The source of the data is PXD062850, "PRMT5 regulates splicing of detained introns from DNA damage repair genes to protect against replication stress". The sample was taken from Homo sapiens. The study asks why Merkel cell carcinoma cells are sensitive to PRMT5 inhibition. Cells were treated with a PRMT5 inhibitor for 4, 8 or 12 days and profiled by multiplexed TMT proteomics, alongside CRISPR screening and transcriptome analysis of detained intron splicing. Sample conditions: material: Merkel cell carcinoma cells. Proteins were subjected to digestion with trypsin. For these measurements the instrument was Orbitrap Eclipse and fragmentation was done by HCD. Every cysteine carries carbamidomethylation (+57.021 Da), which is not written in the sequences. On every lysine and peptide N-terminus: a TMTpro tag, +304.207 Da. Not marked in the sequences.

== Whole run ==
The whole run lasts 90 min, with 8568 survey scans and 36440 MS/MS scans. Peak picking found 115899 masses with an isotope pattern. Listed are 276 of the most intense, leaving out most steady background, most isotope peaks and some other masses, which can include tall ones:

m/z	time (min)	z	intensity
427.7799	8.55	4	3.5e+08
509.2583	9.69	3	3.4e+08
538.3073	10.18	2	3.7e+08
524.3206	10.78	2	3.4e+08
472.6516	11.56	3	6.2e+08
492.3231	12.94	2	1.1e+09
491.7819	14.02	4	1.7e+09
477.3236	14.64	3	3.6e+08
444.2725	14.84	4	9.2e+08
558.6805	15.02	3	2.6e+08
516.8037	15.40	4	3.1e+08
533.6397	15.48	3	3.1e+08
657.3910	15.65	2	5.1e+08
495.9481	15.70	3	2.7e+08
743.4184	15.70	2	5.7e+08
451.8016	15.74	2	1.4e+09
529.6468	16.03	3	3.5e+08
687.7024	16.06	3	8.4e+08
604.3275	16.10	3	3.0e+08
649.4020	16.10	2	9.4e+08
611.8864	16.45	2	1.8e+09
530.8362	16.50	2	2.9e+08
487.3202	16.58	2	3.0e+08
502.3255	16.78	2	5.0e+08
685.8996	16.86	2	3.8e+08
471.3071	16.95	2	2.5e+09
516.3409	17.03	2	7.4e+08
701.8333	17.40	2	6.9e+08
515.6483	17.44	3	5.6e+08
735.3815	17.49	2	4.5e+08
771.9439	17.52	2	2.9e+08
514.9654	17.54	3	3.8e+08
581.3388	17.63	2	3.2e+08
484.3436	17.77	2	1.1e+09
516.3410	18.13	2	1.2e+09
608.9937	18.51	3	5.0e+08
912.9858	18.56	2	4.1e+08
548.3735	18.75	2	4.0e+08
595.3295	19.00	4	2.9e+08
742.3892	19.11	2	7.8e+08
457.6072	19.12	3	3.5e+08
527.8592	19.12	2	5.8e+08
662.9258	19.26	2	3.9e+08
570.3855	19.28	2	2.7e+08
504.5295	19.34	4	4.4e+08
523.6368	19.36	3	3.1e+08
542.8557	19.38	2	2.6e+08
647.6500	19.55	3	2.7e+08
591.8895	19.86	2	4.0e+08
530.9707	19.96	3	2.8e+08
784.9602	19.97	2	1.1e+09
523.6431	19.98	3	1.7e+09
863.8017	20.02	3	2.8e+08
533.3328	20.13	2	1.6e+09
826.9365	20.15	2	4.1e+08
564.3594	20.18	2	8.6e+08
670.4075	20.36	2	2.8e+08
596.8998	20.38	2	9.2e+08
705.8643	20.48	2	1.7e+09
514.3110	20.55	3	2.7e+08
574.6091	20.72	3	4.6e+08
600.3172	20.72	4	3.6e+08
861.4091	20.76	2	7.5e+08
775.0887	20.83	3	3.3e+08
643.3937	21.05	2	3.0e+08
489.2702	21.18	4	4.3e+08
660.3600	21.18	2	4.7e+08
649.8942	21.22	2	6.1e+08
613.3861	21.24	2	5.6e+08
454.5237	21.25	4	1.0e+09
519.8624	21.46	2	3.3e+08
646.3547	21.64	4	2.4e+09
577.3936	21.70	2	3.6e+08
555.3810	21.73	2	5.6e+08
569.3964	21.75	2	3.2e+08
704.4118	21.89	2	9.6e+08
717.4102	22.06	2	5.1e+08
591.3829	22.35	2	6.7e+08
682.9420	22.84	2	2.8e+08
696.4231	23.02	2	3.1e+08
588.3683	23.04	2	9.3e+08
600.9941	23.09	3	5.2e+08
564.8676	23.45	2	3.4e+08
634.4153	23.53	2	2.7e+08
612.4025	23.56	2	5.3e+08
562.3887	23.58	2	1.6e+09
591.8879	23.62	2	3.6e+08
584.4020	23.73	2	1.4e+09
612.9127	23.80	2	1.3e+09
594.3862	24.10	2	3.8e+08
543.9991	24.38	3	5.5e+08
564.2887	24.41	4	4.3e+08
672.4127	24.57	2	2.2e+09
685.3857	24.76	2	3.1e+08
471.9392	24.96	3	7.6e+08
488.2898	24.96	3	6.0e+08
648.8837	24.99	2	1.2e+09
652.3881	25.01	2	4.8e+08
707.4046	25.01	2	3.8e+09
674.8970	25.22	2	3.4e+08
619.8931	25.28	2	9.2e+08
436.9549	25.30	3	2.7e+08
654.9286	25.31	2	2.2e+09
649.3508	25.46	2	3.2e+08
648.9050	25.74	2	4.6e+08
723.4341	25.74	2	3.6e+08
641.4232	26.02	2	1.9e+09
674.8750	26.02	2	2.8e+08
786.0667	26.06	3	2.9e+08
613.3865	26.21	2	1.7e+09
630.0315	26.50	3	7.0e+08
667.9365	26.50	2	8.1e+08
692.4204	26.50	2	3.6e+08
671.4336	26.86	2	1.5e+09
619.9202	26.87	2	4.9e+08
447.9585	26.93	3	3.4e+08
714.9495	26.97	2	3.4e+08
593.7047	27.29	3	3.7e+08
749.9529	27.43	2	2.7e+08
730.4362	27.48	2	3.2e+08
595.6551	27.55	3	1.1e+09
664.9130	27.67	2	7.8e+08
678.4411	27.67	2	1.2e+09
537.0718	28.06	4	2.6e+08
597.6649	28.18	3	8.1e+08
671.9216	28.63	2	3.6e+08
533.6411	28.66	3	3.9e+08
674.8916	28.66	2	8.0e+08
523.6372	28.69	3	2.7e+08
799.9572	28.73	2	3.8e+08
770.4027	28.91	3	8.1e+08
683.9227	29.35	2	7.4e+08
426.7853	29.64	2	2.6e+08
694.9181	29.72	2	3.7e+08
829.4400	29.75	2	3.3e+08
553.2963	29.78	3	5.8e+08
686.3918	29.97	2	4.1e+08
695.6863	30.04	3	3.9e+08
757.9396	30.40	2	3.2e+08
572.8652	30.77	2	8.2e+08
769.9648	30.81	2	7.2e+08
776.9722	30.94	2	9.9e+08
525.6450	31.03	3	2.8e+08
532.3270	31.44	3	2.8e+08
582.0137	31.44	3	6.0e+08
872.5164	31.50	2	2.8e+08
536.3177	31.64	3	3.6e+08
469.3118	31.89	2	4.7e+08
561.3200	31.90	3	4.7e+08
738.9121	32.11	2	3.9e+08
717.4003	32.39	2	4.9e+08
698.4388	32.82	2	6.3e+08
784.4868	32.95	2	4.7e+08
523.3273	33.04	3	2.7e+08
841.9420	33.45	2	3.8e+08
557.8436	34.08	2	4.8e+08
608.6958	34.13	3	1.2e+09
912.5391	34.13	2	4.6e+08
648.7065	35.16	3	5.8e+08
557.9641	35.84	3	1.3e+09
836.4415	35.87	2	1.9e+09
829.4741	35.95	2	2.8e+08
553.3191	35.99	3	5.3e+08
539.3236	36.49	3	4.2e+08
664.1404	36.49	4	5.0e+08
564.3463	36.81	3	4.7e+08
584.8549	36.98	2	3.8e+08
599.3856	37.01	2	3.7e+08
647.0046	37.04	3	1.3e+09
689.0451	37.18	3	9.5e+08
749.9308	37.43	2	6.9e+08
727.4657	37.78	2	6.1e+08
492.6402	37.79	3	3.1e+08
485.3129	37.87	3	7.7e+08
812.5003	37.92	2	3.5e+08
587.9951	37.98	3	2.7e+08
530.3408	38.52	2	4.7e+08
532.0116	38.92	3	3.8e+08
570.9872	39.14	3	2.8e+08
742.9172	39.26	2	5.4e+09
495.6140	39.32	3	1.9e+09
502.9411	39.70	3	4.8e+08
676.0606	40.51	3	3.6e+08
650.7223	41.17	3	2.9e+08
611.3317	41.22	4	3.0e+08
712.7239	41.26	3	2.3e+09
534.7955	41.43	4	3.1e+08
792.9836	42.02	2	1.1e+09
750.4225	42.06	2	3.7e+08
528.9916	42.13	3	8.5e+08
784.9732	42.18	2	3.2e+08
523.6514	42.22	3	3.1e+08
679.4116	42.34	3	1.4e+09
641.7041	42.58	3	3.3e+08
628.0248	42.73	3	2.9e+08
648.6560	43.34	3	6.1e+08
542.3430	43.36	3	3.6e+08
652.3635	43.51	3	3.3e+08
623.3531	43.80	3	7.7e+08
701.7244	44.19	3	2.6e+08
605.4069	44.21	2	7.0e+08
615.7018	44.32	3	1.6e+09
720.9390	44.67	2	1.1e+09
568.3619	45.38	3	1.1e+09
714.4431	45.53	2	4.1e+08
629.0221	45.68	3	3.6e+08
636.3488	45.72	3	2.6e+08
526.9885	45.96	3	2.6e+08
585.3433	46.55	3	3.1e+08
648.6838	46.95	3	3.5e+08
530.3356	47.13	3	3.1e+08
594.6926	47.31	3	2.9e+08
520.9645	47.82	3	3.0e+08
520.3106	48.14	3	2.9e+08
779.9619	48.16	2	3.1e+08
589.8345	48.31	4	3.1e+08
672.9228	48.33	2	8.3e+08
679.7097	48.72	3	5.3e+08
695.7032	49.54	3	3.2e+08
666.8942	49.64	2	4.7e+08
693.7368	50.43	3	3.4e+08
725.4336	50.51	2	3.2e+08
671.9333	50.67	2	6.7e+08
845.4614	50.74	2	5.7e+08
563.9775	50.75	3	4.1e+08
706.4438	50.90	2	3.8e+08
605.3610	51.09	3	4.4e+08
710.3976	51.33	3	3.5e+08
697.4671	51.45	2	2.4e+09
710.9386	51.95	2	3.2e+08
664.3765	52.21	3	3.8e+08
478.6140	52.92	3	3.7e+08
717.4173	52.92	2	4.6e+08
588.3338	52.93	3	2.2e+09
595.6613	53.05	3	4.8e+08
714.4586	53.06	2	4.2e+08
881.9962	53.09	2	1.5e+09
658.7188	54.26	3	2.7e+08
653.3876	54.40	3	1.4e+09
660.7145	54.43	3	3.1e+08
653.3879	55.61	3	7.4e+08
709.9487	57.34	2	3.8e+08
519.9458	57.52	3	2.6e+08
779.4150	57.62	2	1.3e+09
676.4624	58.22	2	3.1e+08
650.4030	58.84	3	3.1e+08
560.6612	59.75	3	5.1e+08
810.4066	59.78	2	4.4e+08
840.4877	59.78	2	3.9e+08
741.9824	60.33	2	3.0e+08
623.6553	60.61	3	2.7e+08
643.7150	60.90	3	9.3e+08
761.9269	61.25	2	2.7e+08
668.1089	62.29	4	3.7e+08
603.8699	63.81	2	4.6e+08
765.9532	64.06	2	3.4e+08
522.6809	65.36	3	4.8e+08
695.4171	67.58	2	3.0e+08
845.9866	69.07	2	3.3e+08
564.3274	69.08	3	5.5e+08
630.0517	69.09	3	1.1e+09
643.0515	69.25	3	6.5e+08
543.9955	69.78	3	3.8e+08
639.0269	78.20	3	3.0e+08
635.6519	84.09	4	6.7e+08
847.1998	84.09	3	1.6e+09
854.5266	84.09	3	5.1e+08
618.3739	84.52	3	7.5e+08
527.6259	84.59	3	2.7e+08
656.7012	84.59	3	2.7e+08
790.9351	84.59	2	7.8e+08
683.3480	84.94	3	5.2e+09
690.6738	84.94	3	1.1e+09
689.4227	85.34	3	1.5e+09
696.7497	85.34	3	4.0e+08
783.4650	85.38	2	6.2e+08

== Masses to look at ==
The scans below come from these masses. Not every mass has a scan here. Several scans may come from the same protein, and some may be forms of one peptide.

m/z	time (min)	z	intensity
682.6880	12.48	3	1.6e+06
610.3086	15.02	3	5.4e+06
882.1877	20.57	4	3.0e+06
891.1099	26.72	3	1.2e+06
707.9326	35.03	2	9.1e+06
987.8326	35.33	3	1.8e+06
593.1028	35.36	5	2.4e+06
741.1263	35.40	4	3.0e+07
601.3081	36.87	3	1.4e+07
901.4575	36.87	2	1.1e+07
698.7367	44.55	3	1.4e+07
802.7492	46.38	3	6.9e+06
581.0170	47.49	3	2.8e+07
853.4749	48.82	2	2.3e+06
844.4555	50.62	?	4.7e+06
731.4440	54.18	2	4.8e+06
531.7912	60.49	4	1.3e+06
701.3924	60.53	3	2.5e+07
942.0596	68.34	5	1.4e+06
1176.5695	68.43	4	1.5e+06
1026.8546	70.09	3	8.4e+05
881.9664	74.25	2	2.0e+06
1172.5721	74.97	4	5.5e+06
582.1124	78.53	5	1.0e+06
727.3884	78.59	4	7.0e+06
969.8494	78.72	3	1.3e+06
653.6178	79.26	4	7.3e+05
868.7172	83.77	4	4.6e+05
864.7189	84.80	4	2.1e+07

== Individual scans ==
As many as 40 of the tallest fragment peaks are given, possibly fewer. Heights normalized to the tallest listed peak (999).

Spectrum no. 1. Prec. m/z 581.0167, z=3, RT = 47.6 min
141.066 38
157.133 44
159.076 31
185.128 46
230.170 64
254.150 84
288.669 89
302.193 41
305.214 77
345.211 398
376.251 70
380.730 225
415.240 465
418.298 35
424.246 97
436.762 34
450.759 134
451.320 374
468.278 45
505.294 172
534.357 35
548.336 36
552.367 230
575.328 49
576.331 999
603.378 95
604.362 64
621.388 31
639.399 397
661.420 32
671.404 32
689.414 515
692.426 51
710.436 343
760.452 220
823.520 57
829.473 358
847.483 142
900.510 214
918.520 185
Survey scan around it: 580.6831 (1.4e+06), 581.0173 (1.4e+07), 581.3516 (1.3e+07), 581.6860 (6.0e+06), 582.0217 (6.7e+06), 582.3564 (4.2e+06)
Rank 1: AEALASAIASTK, probability 0.99
Marked peaks:
141.066,int. AS-H2O
157.133,int. AL-CO
159.076,int. AS
185.128,int. AL
305.214,intact tag
376.251,b1
451.320,y1
505.294,b2
534.357,y2-H2O
548.336,a3
552.367,y2
576.331,b3
621.388,y3-H2O
639.399,y3
661.420,a4
671.404,b4-H2O
689.414,b4
692.426,y4-H2O
710.436,y4
760.452,b5
823.520,y5
829.473,b6-H2O
847.483,b6
900.510,b7-H2O
918.520,b7

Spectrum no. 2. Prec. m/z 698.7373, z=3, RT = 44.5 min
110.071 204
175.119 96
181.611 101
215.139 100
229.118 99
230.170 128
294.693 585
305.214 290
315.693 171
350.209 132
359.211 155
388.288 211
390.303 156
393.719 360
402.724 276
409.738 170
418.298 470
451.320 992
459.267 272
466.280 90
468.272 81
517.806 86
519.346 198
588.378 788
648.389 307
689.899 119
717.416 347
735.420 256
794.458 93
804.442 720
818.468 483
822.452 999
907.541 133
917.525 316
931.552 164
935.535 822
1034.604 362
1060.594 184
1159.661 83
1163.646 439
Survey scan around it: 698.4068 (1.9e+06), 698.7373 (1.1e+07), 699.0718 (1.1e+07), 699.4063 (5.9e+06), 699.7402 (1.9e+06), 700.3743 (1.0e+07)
Rank 1: ITESSLVEITEHK, probability 0.99
Marked peaks:
110.071,immonium H
215.139,int. IT
229.118,int. VE
294.693,y2++
305.214,intact tag
350.209,y3-H2O++
359.211,y3++
390.303,a1
409.738,y4++
418.298,b1
451.320,y1
466.280,y5++
519.346,b2
588.378,y2
648.389,b3
717.416,y3
735.420,b4
794.458,a5
804.442,b5-H2O
818.468,y4
822.452,b5
907.541,a6
917.525,b6-H2O
931.552,y5
935.535,b6
1034.604,b7
1060.594,y6
1159.661,y7
1163.646,b8

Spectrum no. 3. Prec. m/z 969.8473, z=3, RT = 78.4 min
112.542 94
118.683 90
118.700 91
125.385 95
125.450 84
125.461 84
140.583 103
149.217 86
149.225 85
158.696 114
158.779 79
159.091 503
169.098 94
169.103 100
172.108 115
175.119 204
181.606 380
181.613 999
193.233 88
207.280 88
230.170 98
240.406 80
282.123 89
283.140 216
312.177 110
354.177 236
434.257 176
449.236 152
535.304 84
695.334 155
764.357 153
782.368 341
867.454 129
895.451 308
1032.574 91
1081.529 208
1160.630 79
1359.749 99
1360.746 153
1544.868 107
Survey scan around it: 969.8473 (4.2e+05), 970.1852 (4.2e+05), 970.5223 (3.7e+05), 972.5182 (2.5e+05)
Rank 1: ETCSLWPGQALSLQVEQLLHHR picked at isotope +1, probability 0.80; ETCSLWPGQALSLQVEQ[+0.9840]LLHHR, probability 0.10
Marked peaks (best match):
159.091,immonium W
175.119,y1
283.140,int. PGQ
312.177,y2
354.177,int. PGQA
434.257,b1
449.236,y3
535.304,b2
695.334,b3
764.357,b4-H2O
782.368,b4
867.454,a5
895.451,b5
1081.529,b6
1359.749,y11
1360.746,y11 iso1

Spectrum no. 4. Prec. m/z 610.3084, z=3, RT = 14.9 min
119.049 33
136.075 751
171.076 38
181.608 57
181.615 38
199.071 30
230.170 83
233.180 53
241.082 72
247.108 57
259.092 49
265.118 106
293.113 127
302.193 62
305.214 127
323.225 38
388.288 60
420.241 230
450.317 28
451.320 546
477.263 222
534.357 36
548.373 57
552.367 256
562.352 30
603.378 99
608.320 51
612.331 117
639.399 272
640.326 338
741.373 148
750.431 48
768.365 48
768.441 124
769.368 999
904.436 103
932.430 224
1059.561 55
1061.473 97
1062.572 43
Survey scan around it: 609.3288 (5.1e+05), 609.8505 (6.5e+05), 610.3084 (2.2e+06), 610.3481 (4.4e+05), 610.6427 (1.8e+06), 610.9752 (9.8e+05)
Rank 1: N[+0.9840]GYEYEESTK, probability 0.99
Marked peaks:
136.075,immonium Y
241.082,int. EE-H2O
259.092,int. EE
265.118,int. YE-CO
293.113,int. YE
305.214,intact tag
420.241,b1
451.320,y1
477.263,b2
534.357,y2-H2O
552.367,y2
612.331,a3
639.399,y3
640.326,b3
741.373,a4
750.431,y4-H2O
768.441,y4
769.368,b4
904.436,a5
932.430,b5
1061.473,b6

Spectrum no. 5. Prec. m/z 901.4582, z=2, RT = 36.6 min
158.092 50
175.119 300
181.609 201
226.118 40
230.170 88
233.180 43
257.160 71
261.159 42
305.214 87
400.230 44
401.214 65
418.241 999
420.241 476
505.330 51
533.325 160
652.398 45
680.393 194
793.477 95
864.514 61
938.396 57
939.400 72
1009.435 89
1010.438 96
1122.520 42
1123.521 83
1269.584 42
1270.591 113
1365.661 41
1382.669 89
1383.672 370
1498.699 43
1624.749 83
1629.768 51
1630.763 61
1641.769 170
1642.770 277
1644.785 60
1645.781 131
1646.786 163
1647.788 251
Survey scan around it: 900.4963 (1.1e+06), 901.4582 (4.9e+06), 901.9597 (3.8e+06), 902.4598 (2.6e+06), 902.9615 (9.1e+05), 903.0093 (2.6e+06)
Rank 1: DIFLASASCDGSVR, probability 0.99
Marked peaks:
158.092,y1-NH3
175.119,y1
257.160,y2-NH3
261.159,int. IF
305.214,intact tag
400.230,y4-H2O
401.214,y4-NH3
418.241,y4
420.241,b1
505.330,a2
533.325,b2
652.398,a3
680.393,b3
793.477,b4
864.514,b5
938.396,y9
1009.435,y10
1010.438,y10 iso1
1122.520,y11
1269.584,y12
1382.669,y13

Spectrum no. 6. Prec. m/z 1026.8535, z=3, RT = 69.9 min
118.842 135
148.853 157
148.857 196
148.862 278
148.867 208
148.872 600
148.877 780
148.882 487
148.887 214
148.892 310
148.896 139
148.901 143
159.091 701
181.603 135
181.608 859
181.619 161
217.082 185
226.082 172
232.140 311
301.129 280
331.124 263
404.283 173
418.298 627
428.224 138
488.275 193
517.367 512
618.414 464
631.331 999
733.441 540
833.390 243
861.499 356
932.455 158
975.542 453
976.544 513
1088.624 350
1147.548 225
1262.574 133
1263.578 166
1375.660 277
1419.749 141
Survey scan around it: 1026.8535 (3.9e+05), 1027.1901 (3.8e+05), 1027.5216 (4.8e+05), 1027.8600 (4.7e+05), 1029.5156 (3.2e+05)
Rank 1: LVTDQNISENWVIDSGAVSDWNVGR, probability 0.99
Marked peaks:
159.091,immonium W
217.082,int. TD
232.140,y2
301.129,int. NW
331.124,int. SEN
418.298,b1
428.224,y4-NH3
517.367,b2
618.414,b3
631.331,y5
733.441,b4
833.390,y7
861.499,b5
932.455,y8
975.542,b6
976.544,b6 iso1
1088.624,b7
1147.548,y11
1262.574,y12
1263.578,y12 iso1
1375.660,y13

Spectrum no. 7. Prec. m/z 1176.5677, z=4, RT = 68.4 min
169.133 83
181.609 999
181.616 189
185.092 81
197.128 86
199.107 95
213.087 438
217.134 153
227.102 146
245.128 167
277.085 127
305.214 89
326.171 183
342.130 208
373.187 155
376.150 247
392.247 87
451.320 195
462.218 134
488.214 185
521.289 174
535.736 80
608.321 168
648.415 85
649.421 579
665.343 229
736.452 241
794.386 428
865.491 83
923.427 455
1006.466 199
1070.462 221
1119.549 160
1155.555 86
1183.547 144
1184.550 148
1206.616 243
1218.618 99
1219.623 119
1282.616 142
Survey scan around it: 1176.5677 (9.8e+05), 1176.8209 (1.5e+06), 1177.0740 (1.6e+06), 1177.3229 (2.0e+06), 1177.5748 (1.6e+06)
Rank 1: SESGEEM[+15.9949]LVPFQDTPVEVEQNTELPDYLPEDESPTK, probability 0.90
Marked peaks:
169.133,int. VP-CO
185.092,int. SP
197.128,int. VP
199.107,int. TP
213.087,int. PD
217.134,int. PF-CO
227.102,int. PE
245.128,int. PF
277.085,int. EM[+15.9949]
305.214,intact tag
326.171,int. PVE
342.130,int. PED
373.187,int. PFQ
376.150,int. PDY
392.247,b1
451.320,y1
488.214,int. PFQD
521.289,b2
608.321,b3
649.421,y3
665.343,b4
736.452,y4
794.386,b5
865.491,y5
923.427,b6
1006.466,b7-CH4SO
1070.462,b7
1119.549,b8-CH4SO
1155.555,a8
1183.547,b8
1184.550,b8 iso1
1206.616,y8
1218.618,b9-CH4SO
1219.623,b9-CH4SO iso1
1282.616,b9

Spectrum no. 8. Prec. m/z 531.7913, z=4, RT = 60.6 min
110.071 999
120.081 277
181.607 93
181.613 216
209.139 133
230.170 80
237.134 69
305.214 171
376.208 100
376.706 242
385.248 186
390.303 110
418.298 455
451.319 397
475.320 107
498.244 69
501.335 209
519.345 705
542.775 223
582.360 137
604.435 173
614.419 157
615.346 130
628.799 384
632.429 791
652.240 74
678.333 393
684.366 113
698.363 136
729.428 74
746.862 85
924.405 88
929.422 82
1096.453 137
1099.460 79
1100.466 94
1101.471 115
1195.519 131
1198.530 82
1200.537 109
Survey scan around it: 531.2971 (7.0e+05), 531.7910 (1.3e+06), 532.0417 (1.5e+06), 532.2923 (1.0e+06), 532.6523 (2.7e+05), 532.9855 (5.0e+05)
Rank 1: LTLHVGDGFEFMK with a sodium ion in place of a proton (+21.982 Da) (unlocalised), probability 0.90
Marked peaks:
110.071,immonium H
120.081,immonium F
209.139,int. HV-CO
237.134,int. HV
305.214,intact tag
385.248,b4++
390.303,a1
418.298,b1
451.319,y1
498.244,y10+++
501.335,b2-H2O
519.345,b2
542.775,y6++
582.360,y2
604.435,a3
614.419,b3-H2O
628.799,y8++
632.429,b3
678.333,y9++
698.363,b10++
729.428,y3
746.862,y10++

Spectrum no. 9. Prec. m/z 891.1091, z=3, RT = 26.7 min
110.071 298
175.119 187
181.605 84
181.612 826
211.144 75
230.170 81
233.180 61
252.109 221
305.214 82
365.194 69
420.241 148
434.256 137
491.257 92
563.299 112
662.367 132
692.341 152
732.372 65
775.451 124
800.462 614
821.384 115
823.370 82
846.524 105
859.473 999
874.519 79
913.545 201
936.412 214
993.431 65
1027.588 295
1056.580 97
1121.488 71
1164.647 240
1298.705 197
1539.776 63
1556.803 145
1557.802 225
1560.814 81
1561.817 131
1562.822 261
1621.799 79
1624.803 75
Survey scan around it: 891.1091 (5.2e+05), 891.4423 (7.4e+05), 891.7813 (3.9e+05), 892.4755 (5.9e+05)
Rank 1: EEEEDGQEGSIHNLPLVTSQR, probability 0.99
Marked peaks:
110.071,immonium H
175.119,y1
305.214,intact tag
365.194,int. IHN
434.256,b1
491.257,y4
563.299,b2
692.341,b3
800.462,y7
821.384,b4
913.545,y8
936.412,b5
993.431,b6
1027.588,y9
1121.488,b7
1164.647,y10

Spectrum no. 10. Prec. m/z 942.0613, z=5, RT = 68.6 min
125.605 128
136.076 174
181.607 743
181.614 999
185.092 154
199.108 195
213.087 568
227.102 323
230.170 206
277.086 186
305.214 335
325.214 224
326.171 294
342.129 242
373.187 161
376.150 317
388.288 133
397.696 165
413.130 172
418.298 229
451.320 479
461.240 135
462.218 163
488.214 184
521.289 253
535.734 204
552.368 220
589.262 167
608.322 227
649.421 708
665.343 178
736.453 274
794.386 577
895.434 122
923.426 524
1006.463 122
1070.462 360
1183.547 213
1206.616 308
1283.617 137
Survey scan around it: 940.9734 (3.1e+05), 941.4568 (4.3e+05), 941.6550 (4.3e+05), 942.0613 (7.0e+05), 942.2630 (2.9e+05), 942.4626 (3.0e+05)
Rank 1: SESGEEM[+15.9949]LVPFQDTPVEVEQNTELPDYLPEDESPTK picked at isotope +3, probability 0.85
Marked peaks:
136.076,immonium Y
185.092,int. SP
199.108,int. TP
213.087,int. PD
227.102,int. PE
277.086,int. EM[+15.9949]
305.214,intact tag
325.214,y3++
326.171,int. PVE
342.129,int. PED
373.187,int. PFQ
376.150,int. PDY
451.320,y1
488.214,int. PFQD
521.289,b2
552.368,y2
589.262,int. PFQDT
608.322,b3
649.421,y3
665.343,b4
736.453,y4
794.386,b5
895.434,a6
923.426,b6
1006.463,b7-CH4SO
1070.462,b7
1183.547,b8
1206.616,y8

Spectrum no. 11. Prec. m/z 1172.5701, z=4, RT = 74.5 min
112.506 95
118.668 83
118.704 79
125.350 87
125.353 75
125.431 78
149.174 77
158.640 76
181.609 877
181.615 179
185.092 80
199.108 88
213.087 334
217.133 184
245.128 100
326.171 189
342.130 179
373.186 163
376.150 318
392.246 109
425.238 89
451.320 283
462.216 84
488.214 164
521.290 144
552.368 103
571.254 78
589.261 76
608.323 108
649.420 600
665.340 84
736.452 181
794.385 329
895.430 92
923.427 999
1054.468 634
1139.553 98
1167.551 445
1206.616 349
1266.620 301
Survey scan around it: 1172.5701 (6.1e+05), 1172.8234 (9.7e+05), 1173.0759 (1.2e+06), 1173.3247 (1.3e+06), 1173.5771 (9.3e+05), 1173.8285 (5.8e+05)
Against scan 7, this peptide measures about 15.99 Da lighter. Shared peaks include scan 7's b3, b4, b5, b6, y1, y3, y4 and y8. Moved by the same mass: that scan's b7 to 1054.468, b8 to 1167.551, b9 to 1266.620.
Rank 1: SESGEEMLVPFQDTPVEVEQNTELPDYLPEDESPTK, probability 0.90
Marked peaks:
185.092,int. SP
199.108,int. TP
213.087,int. PD
217.133,int. PF-CO
245.128,int. PF
326.171,int. PVE
342.130,int. PED
373.186,int. PFQ
376.150,int. PDY
392.246,b1
425.238,int. PVEV
451.320,y1
488.214,int. PFQD
521.290,b2
552.368,y2
589.261,int. PFQDT
608.323,b3
649.420,y3
665.340,b4
736.452,y4
794.385,b5
895.430,a6
923.427,b6
1054.468,b7
1139.553,a8
1167.551,b8
1206.616,y8
1266.620,b9

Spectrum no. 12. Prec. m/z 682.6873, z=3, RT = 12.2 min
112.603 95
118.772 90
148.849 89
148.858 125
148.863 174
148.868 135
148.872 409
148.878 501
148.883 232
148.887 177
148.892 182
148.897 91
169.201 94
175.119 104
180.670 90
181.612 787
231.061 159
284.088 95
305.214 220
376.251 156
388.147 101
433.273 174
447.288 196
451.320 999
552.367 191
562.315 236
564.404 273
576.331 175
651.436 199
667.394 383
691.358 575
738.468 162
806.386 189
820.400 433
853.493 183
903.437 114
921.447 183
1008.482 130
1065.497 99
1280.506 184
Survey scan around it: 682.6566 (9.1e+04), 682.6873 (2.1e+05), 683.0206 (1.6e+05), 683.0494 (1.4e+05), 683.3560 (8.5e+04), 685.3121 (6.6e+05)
Rank 1: QEEETSGQDSSLK, probability 0.99
Marked peaks:
305.214,intact tag
388.147,int. SGQD
433.273,b1
451.320,y1
562.315,b2
564.404,y2
651.436,y3
691.358,b3
738.468,y4
820.400,b4
853.493,y5
903.437,b5-H2O
921.447,b5
1008.482,b6
1065.497,b7

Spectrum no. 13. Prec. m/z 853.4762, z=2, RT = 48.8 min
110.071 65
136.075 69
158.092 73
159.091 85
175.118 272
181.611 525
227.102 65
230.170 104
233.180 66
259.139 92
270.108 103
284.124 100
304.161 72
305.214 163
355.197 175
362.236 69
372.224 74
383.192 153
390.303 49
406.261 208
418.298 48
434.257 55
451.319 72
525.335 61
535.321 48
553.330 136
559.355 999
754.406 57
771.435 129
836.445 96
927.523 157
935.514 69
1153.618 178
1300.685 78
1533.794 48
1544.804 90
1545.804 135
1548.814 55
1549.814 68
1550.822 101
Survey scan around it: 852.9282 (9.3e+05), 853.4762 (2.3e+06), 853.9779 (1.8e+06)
Rank 1: TFPEGVPDGILTR, probability 0.99
Marked peaks:
158.092,y1-NH3
175.118,y1
227.102,int. PE
259.139,y2-NH3
270.108,int. PDG
284.124,int. PEG
305.214,intact tag
372.224,y3-NH3
383.192,int. PEGV
406.261,b1
525.335,a2
535.321,b2-H2O
553.330,b2
559.355,y5
754.406,y7-NH3
771.435,y7
836.445,b5
927.523,y9
935.514,b6
1153.618,y11
1300.685,y12

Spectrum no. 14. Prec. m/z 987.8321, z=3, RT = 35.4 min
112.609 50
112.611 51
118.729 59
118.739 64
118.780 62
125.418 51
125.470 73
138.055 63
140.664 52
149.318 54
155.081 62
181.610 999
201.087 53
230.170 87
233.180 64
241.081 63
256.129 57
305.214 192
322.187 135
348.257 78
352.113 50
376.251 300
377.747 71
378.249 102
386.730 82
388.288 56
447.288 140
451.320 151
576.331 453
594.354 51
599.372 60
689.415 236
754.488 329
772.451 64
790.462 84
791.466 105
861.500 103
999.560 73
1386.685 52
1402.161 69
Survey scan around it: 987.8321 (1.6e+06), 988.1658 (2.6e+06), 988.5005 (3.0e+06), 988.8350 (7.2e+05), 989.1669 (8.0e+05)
Rank 1: AAELTATQVEEEEEEEDFRK, probability 0.90
Marked peaks:
201.087,int. AE
305.214,intact tag
348.257,a1
376.251,b1
377.747,y3++
447.288,b2
451.320,y1
576.331,b3
689.415,b4
754.488,y3
772.451,b5-H2O
790.462,b5
861.500,b6

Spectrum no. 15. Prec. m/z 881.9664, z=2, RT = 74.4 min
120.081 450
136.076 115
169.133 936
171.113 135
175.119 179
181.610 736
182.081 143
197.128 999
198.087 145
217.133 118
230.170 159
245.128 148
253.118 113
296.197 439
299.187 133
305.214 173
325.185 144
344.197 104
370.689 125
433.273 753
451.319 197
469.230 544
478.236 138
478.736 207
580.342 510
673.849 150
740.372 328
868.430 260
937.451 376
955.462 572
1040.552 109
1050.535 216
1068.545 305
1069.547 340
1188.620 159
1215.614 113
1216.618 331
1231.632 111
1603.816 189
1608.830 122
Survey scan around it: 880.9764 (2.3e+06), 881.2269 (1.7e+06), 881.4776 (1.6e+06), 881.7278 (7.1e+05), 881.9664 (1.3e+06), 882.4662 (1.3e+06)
Rank 1: QFCQSLFPVVAY, probability 0.99
Marked peaks:
120.081,immonium F
136.076,immonium Y
182.081,y1
253.118,y2
296.197,int. PVV
305.214,intact tag
344.197,int. FPV
433.273,b1
580.342,b2
740.372,b3
868.430,b4
937.451,b5-H2O
955.462,b5
1040.552,a6
1050.535,b6-H2O
1068.545,b6
1069.547,b6 iso1
1215.614,b7

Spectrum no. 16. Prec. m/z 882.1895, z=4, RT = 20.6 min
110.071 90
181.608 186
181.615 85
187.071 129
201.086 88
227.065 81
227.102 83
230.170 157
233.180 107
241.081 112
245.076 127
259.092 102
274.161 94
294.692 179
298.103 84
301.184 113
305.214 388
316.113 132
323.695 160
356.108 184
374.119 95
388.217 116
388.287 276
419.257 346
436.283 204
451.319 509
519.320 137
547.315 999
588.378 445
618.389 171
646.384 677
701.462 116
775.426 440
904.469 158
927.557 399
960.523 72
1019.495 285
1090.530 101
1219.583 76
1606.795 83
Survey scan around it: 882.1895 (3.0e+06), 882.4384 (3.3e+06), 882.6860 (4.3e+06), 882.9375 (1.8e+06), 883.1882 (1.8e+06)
Rank 1: NQVEEDAEDSGEADDEEKPEIHK, probability 0.99
Marked peaks:
110.071,immonium H
187.071,int. DA
201.086,int. AE
227.065,int. ED-H2O
227.102,int. PE
241.081,int. EE-H2O
245.076,int. ED
259.092,int. EE
294.692,y2++
298.103,int. EDA-H2O
305.214,intact tag
316.113,int. EDA
356.108,int. EED-H2O
374.119,int. EED
419.257,b1
451.319,y1
519.320,a2
547.315,b2
588.378,y2
618.389,a3
646.384,b3
701.462,y3
775.426,b4
904.469,b5
927.557,y5
1019.495,b6
1090.530,b7
1219.583,b8

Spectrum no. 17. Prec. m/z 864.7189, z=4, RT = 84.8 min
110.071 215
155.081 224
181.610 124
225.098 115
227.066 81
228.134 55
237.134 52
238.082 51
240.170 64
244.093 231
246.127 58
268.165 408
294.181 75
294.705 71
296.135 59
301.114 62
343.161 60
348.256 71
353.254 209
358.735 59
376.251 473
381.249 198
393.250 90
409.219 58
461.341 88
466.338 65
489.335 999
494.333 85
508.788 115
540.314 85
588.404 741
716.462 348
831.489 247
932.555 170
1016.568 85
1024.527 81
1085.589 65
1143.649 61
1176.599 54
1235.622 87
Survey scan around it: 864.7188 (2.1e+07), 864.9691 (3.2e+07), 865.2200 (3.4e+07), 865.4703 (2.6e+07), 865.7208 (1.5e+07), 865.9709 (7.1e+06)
Rank 1: AIVQDQGCLPGLILFMDHPNPPVVHSALL, probability 0.90
Marked peaks:
110.071,immonium H
155.081,int. PG
225.098,int. HS
228.134,int. VQ
237.134,int. VH
244.093,int. QD
268.165,int. LPG
294.181,int. PPV
296.135,int. HSA
301.114,int. DQG
343.161,int. VQD
348.256,a1
376.251,b1
381.249,int. LPGL
393.250,int. PPVV
409.219,int. HSAL
461.341,a2
489.335,b2
494.333,int. PGLIL
540.314,y5
588.404,b3
716.462,b4
831.489,b5
932.555,y9
1016.568,b7
1143.649,y11
1176.599,b8

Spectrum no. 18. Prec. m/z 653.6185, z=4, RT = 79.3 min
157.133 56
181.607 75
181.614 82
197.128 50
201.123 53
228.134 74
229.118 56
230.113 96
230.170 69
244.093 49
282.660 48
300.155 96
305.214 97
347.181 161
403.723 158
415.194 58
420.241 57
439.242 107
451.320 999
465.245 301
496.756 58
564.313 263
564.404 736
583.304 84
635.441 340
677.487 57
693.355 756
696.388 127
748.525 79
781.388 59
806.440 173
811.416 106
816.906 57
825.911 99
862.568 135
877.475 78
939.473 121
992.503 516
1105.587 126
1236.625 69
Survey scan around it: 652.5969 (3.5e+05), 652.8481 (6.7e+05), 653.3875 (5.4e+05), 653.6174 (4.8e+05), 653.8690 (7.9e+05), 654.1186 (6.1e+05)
Rank 1: CVELADLMTQNAVNLAIK, probability 0.99
Marked peaks:
201.123,int. VE-CO
228.134,int. NL
229.118,int. VE
230.113,int. TQ
300.155,int. LAD
305.214,intact tag
415.194,int. TQNA
451.320,y1
465.245,b1
564.313,b2
564.404,y2
635.441,y3
693.355,b3
748.525,y4
806.440,b4
862.568,y5
877.475,b5
992.503,b6
1105.587,b7
1236.625,b8
Probable co-eluting peptide: DYLDQLTQILK, charge 3, m/z 653.39; its peaks: b2 583.304, y3 677.487, b3 696.388, b4 811.416, b5 939.473

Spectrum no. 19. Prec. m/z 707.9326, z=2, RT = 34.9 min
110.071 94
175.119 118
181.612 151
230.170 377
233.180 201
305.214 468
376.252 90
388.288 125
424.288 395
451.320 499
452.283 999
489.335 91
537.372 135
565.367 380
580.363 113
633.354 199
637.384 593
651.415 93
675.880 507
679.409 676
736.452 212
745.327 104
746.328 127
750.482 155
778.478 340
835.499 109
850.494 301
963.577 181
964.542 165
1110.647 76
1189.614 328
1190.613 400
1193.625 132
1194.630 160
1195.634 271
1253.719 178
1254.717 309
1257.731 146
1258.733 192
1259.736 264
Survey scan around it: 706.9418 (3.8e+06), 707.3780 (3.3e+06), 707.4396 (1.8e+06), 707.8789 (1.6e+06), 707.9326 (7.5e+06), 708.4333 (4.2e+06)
Rank 1: FINVGEK, probability 0.99
Marked peaks:
305.214,intact tag
424.288,a1
451.320,y1
452.283,b1
537.372,a2
565.367,b2
580.363,y2
637.384,y3
651.415,a3
679.409,b3
736.452,y4
750.482,a4
778.478,b4
835.499,b5
850.494,y5
963.577,y6
964.542,b6

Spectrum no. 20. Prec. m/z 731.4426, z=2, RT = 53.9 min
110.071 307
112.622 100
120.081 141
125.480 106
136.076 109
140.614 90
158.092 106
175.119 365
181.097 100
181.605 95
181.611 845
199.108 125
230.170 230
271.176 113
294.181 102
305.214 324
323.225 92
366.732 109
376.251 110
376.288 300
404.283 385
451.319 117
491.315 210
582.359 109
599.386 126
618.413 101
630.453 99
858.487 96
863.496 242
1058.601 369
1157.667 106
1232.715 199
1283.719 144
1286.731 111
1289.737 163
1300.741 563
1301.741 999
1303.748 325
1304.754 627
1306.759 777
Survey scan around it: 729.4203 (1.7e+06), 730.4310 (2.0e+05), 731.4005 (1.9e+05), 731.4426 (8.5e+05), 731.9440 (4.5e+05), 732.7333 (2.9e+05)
Rank 1: VSIQMPTIIR, probability 0.99
Marked peaks:
158.092,y1-NH3
175.119,y1
271.176,y2-NH3
305.214,intact tag
376.288,a1
404.283,b1
491.315,b2
582.359,y5-NH3
599.386,y5
858.487,y7
863.496,b5
1058.601,y9

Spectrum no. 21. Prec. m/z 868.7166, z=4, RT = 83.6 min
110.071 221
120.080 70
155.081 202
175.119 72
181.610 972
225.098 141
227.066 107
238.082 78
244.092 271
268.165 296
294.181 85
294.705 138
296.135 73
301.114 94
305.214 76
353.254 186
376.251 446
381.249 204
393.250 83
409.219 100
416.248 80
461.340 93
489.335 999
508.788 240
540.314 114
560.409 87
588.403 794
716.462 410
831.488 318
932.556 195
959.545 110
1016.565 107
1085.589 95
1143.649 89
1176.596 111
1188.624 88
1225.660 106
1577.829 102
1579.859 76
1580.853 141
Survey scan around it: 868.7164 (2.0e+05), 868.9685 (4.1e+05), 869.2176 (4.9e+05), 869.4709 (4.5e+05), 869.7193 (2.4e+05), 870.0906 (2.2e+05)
Compared with scan 17, the neutral mass is about 15.99 Da heavier. The peaks in common include scan 17's b3, b4, b5, b7, b8, y5, y9 and y11.
Rank 1: AIVQDQGCLPGLILFM[+15.9949]DHPNPPVVHSALL, probability 0.90
Marked peaks:
110.071,immonium H
120.080,immonium F
155.081,int. PG
225.098,int. HS
244.092,int. QD
268.165,int. LPG
294.181,int. PPV
296.135,int. HSA
301.114,int. DQG
305.214,intact tag
376.251,b1
381.249,int. LPGL
393.250,int. PPVV
409.219,int. HSAL
461.340,a2
489.335,b2
540.314,y5
560.409,a3
588.403,b3
716.462,b4
831.488,b5
932.556,y9
959.545,b6
1016.565,b7
1143.649,y11
1176.596,b8

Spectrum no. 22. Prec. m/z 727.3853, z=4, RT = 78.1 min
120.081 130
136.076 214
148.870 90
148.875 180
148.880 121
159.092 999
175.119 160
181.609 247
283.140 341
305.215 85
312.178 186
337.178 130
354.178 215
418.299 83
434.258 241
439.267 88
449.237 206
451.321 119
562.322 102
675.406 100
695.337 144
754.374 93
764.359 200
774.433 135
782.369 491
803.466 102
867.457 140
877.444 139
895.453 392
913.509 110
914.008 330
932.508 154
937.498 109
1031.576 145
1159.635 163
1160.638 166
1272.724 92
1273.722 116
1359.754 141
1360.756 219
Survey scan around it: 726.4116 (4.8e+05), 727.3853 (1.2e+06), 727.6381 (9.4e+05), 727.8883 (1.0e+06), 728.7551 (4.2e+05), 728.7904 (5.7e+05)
Rank 1: ETCSLWPGQALSLQVEQLLHHR, probability 0.99
Marked peaks:
159.092,immonium W
175.119,y1
283.140,int. PGQ
305.215,intact tag
312.178,y2
354.178,int. PGQA
434.258,b1
449.237,y3
562.322,y4
675.406,y5
695.337,b3
754.374,a4
764.359,b4-H2O
782.369,b4
803.466,y6
867.457,a5
877.444,b5-H2O
895.453,b5
913.509,y16++
932.508,y7
1031.576,y8
1159.635,y9
1160.638,y9 iso1
1272.724,y10
1273.722,y10 iso1
1359.754,y11
1360.756,y11 iso1

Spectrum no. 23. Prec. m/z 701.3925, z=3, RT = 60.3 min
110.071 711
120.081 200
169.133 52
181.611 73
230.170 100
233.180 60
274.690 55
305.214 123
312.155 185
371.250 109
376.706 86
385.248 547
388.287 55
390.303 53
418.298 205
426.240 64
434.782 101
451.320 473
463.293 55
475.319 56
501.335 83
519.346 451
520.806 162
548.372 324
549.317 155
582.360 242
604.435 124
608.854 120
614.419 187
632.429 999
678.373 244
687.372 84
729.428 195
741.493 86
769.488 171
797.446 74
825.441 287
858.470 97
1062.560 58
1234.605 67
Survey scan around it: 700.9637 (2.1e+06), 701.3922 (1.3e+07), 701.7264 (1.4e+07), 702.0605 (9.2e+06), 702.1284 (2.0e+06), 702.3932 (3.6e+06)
Compared with scan 8, the neutral mass is about 21.98 Da lighter. Shared peaks include that scan's b1, b2, b3, b4++, y1, y2 and y3. Moved by the same mass, divided by the ion's charge: scan 8's b10++ to 687.372.
Rank 1: LTLHVGDGFEFMK, probability 0.99
Marked peaks:
110.071,immonium H
120.081,immonium F
305.214,intact tag
385.248,b4++
390.303,a1
418.298,b1
434.782,b5++
451.320,y1
463.293,b6++
501.335,b2-H2O
519.346,b2
520.806,b7++
549.317,b8++
582.360,y2
604.435,a3
614.419,b3-H2O
632.429,b3
678.373,b10-H2O++
687.372,b10++
729.428,y3
741.493,a4
769.488,b4
858.470,y4
1062.560,y6
1234.605,y8

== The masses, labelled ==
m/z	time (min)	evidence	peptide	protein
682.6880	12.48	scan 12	QEEETSGQDSSLK	SCAF11
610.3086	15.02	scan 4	N[+0.9840]GYEYEESTK	WDHD1
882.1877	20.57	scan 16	NQVEEDAEDSGEADDEEKPEIHK	WDHD1
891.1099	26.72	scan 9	EEEEDGQEGSIHNLPLVTSQR	WDHD1
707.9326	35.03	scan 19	FINVGEK	WDHD1 (or a close relative)
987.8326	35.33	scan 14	AAELTATQVEEEEEEEDFRK	WDHD1
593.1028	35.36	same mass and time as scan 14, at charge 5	AAELTATQVEEEEEEEDFRK	WDHD1
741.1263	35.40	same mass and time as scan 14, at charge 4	AAELTATQVEEEEEEEDFRK	WDHD1
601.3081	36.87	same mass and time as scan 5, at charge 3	DIFLASASCDGSVR	WDHD1
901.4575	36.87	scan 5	DIFLASASCDGSVR	WDHD1
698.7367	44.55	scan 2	ITESSLVEITEHK	SCAF11
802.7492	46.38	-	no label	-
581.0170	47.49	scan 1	AEALASAIASTK	ARMC1
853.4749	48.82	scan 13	TFPEGVPDGILTR	WDHD1
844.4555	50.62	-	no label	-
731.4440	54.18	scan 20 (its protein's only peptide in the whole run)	VSIQMPTIIR	ZNF260 (rests on one peptide)
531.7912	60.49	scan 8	LTLHVGDGFEFMK + a sodium ion in place of a proton (+21.982 Da) (site open)	SRM
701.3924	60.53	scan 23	LTLHVGDGFEFMK	SRM
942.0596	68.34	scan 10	SESGEEM[+15.9949]LVPFQDTPVEVEQNTELPDYLPEDESPTK picked at isotope +3	ARMC1
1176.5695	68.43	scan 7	SESGEEM[+15.9949]LVPFQDTPVEVEQNTELPDYLPEDESPTK	ARMC1
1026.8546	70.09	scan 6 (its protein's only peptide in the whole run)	LVTDQNISENWVIDSGAVSDWNVGR	ACP1 (rests on one peptide)
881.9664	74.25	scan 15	QFCQSLFPVVAY	SRM
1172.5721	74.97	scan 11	SESGEEMLVPFQDTPVEVEQNTELPDYLPEDESPTK	ARMC1
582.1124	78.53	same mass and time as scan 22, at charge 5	ETCSLWPGQALSLQVEQLLHHR	SRM
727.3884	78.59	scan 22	ETCSLWPGQALSLQVEQLLHHR	SRM
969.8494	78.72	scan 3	ETCSLWPGQALSLQVEQLLHHR picked at isotope +1 (uncertain)	SRM
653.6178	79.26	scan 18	CVELADLMTQNAVNLAIK	WDHD1
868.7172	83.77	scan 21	AIVQDQGCLPGLILFM[+15.9949]DHPNPPVVHSALL	ARMC1
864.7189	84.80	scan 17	AIVQDQGCLPGLILFMDHPNPPVVHSALL	ARMC1

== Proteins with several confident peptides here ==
- Scans 1, 7, 10, 11, 17 and 21: 3 peptides of Armadillo repeat-containing protein 1 (ARMC1, Q9NVT9). These scans cover residues 33-61, 193-204 and 214-249 of its 282 residues.
- Scans 2 and 12: 2 peptides of Protein SCAF11 (SCAF11, Q99590). These scans cover residues 584-596 and 1179-1191 of its 1463 residues.
- Scans 3, 8, 15, 22 and 23: 3 peptides of Spermidine synthase (SRM, P19623). These scans cover residues 23-44, 149-161 and 222-233 of its 302 residues.
- Scans 4, 5, 9, 13, 14, 16, 18 and 19: 8 peptides of WD repeat and HMG-box DNA-binding protein 1 (WDHD1, O75717). These scans cover residues 50-56, 80-92, 148-161, 398-418, 745-754, 781-798, 820-839 and 859-881 of its 1129 residues. 1 of the peptides could also come from a close relative.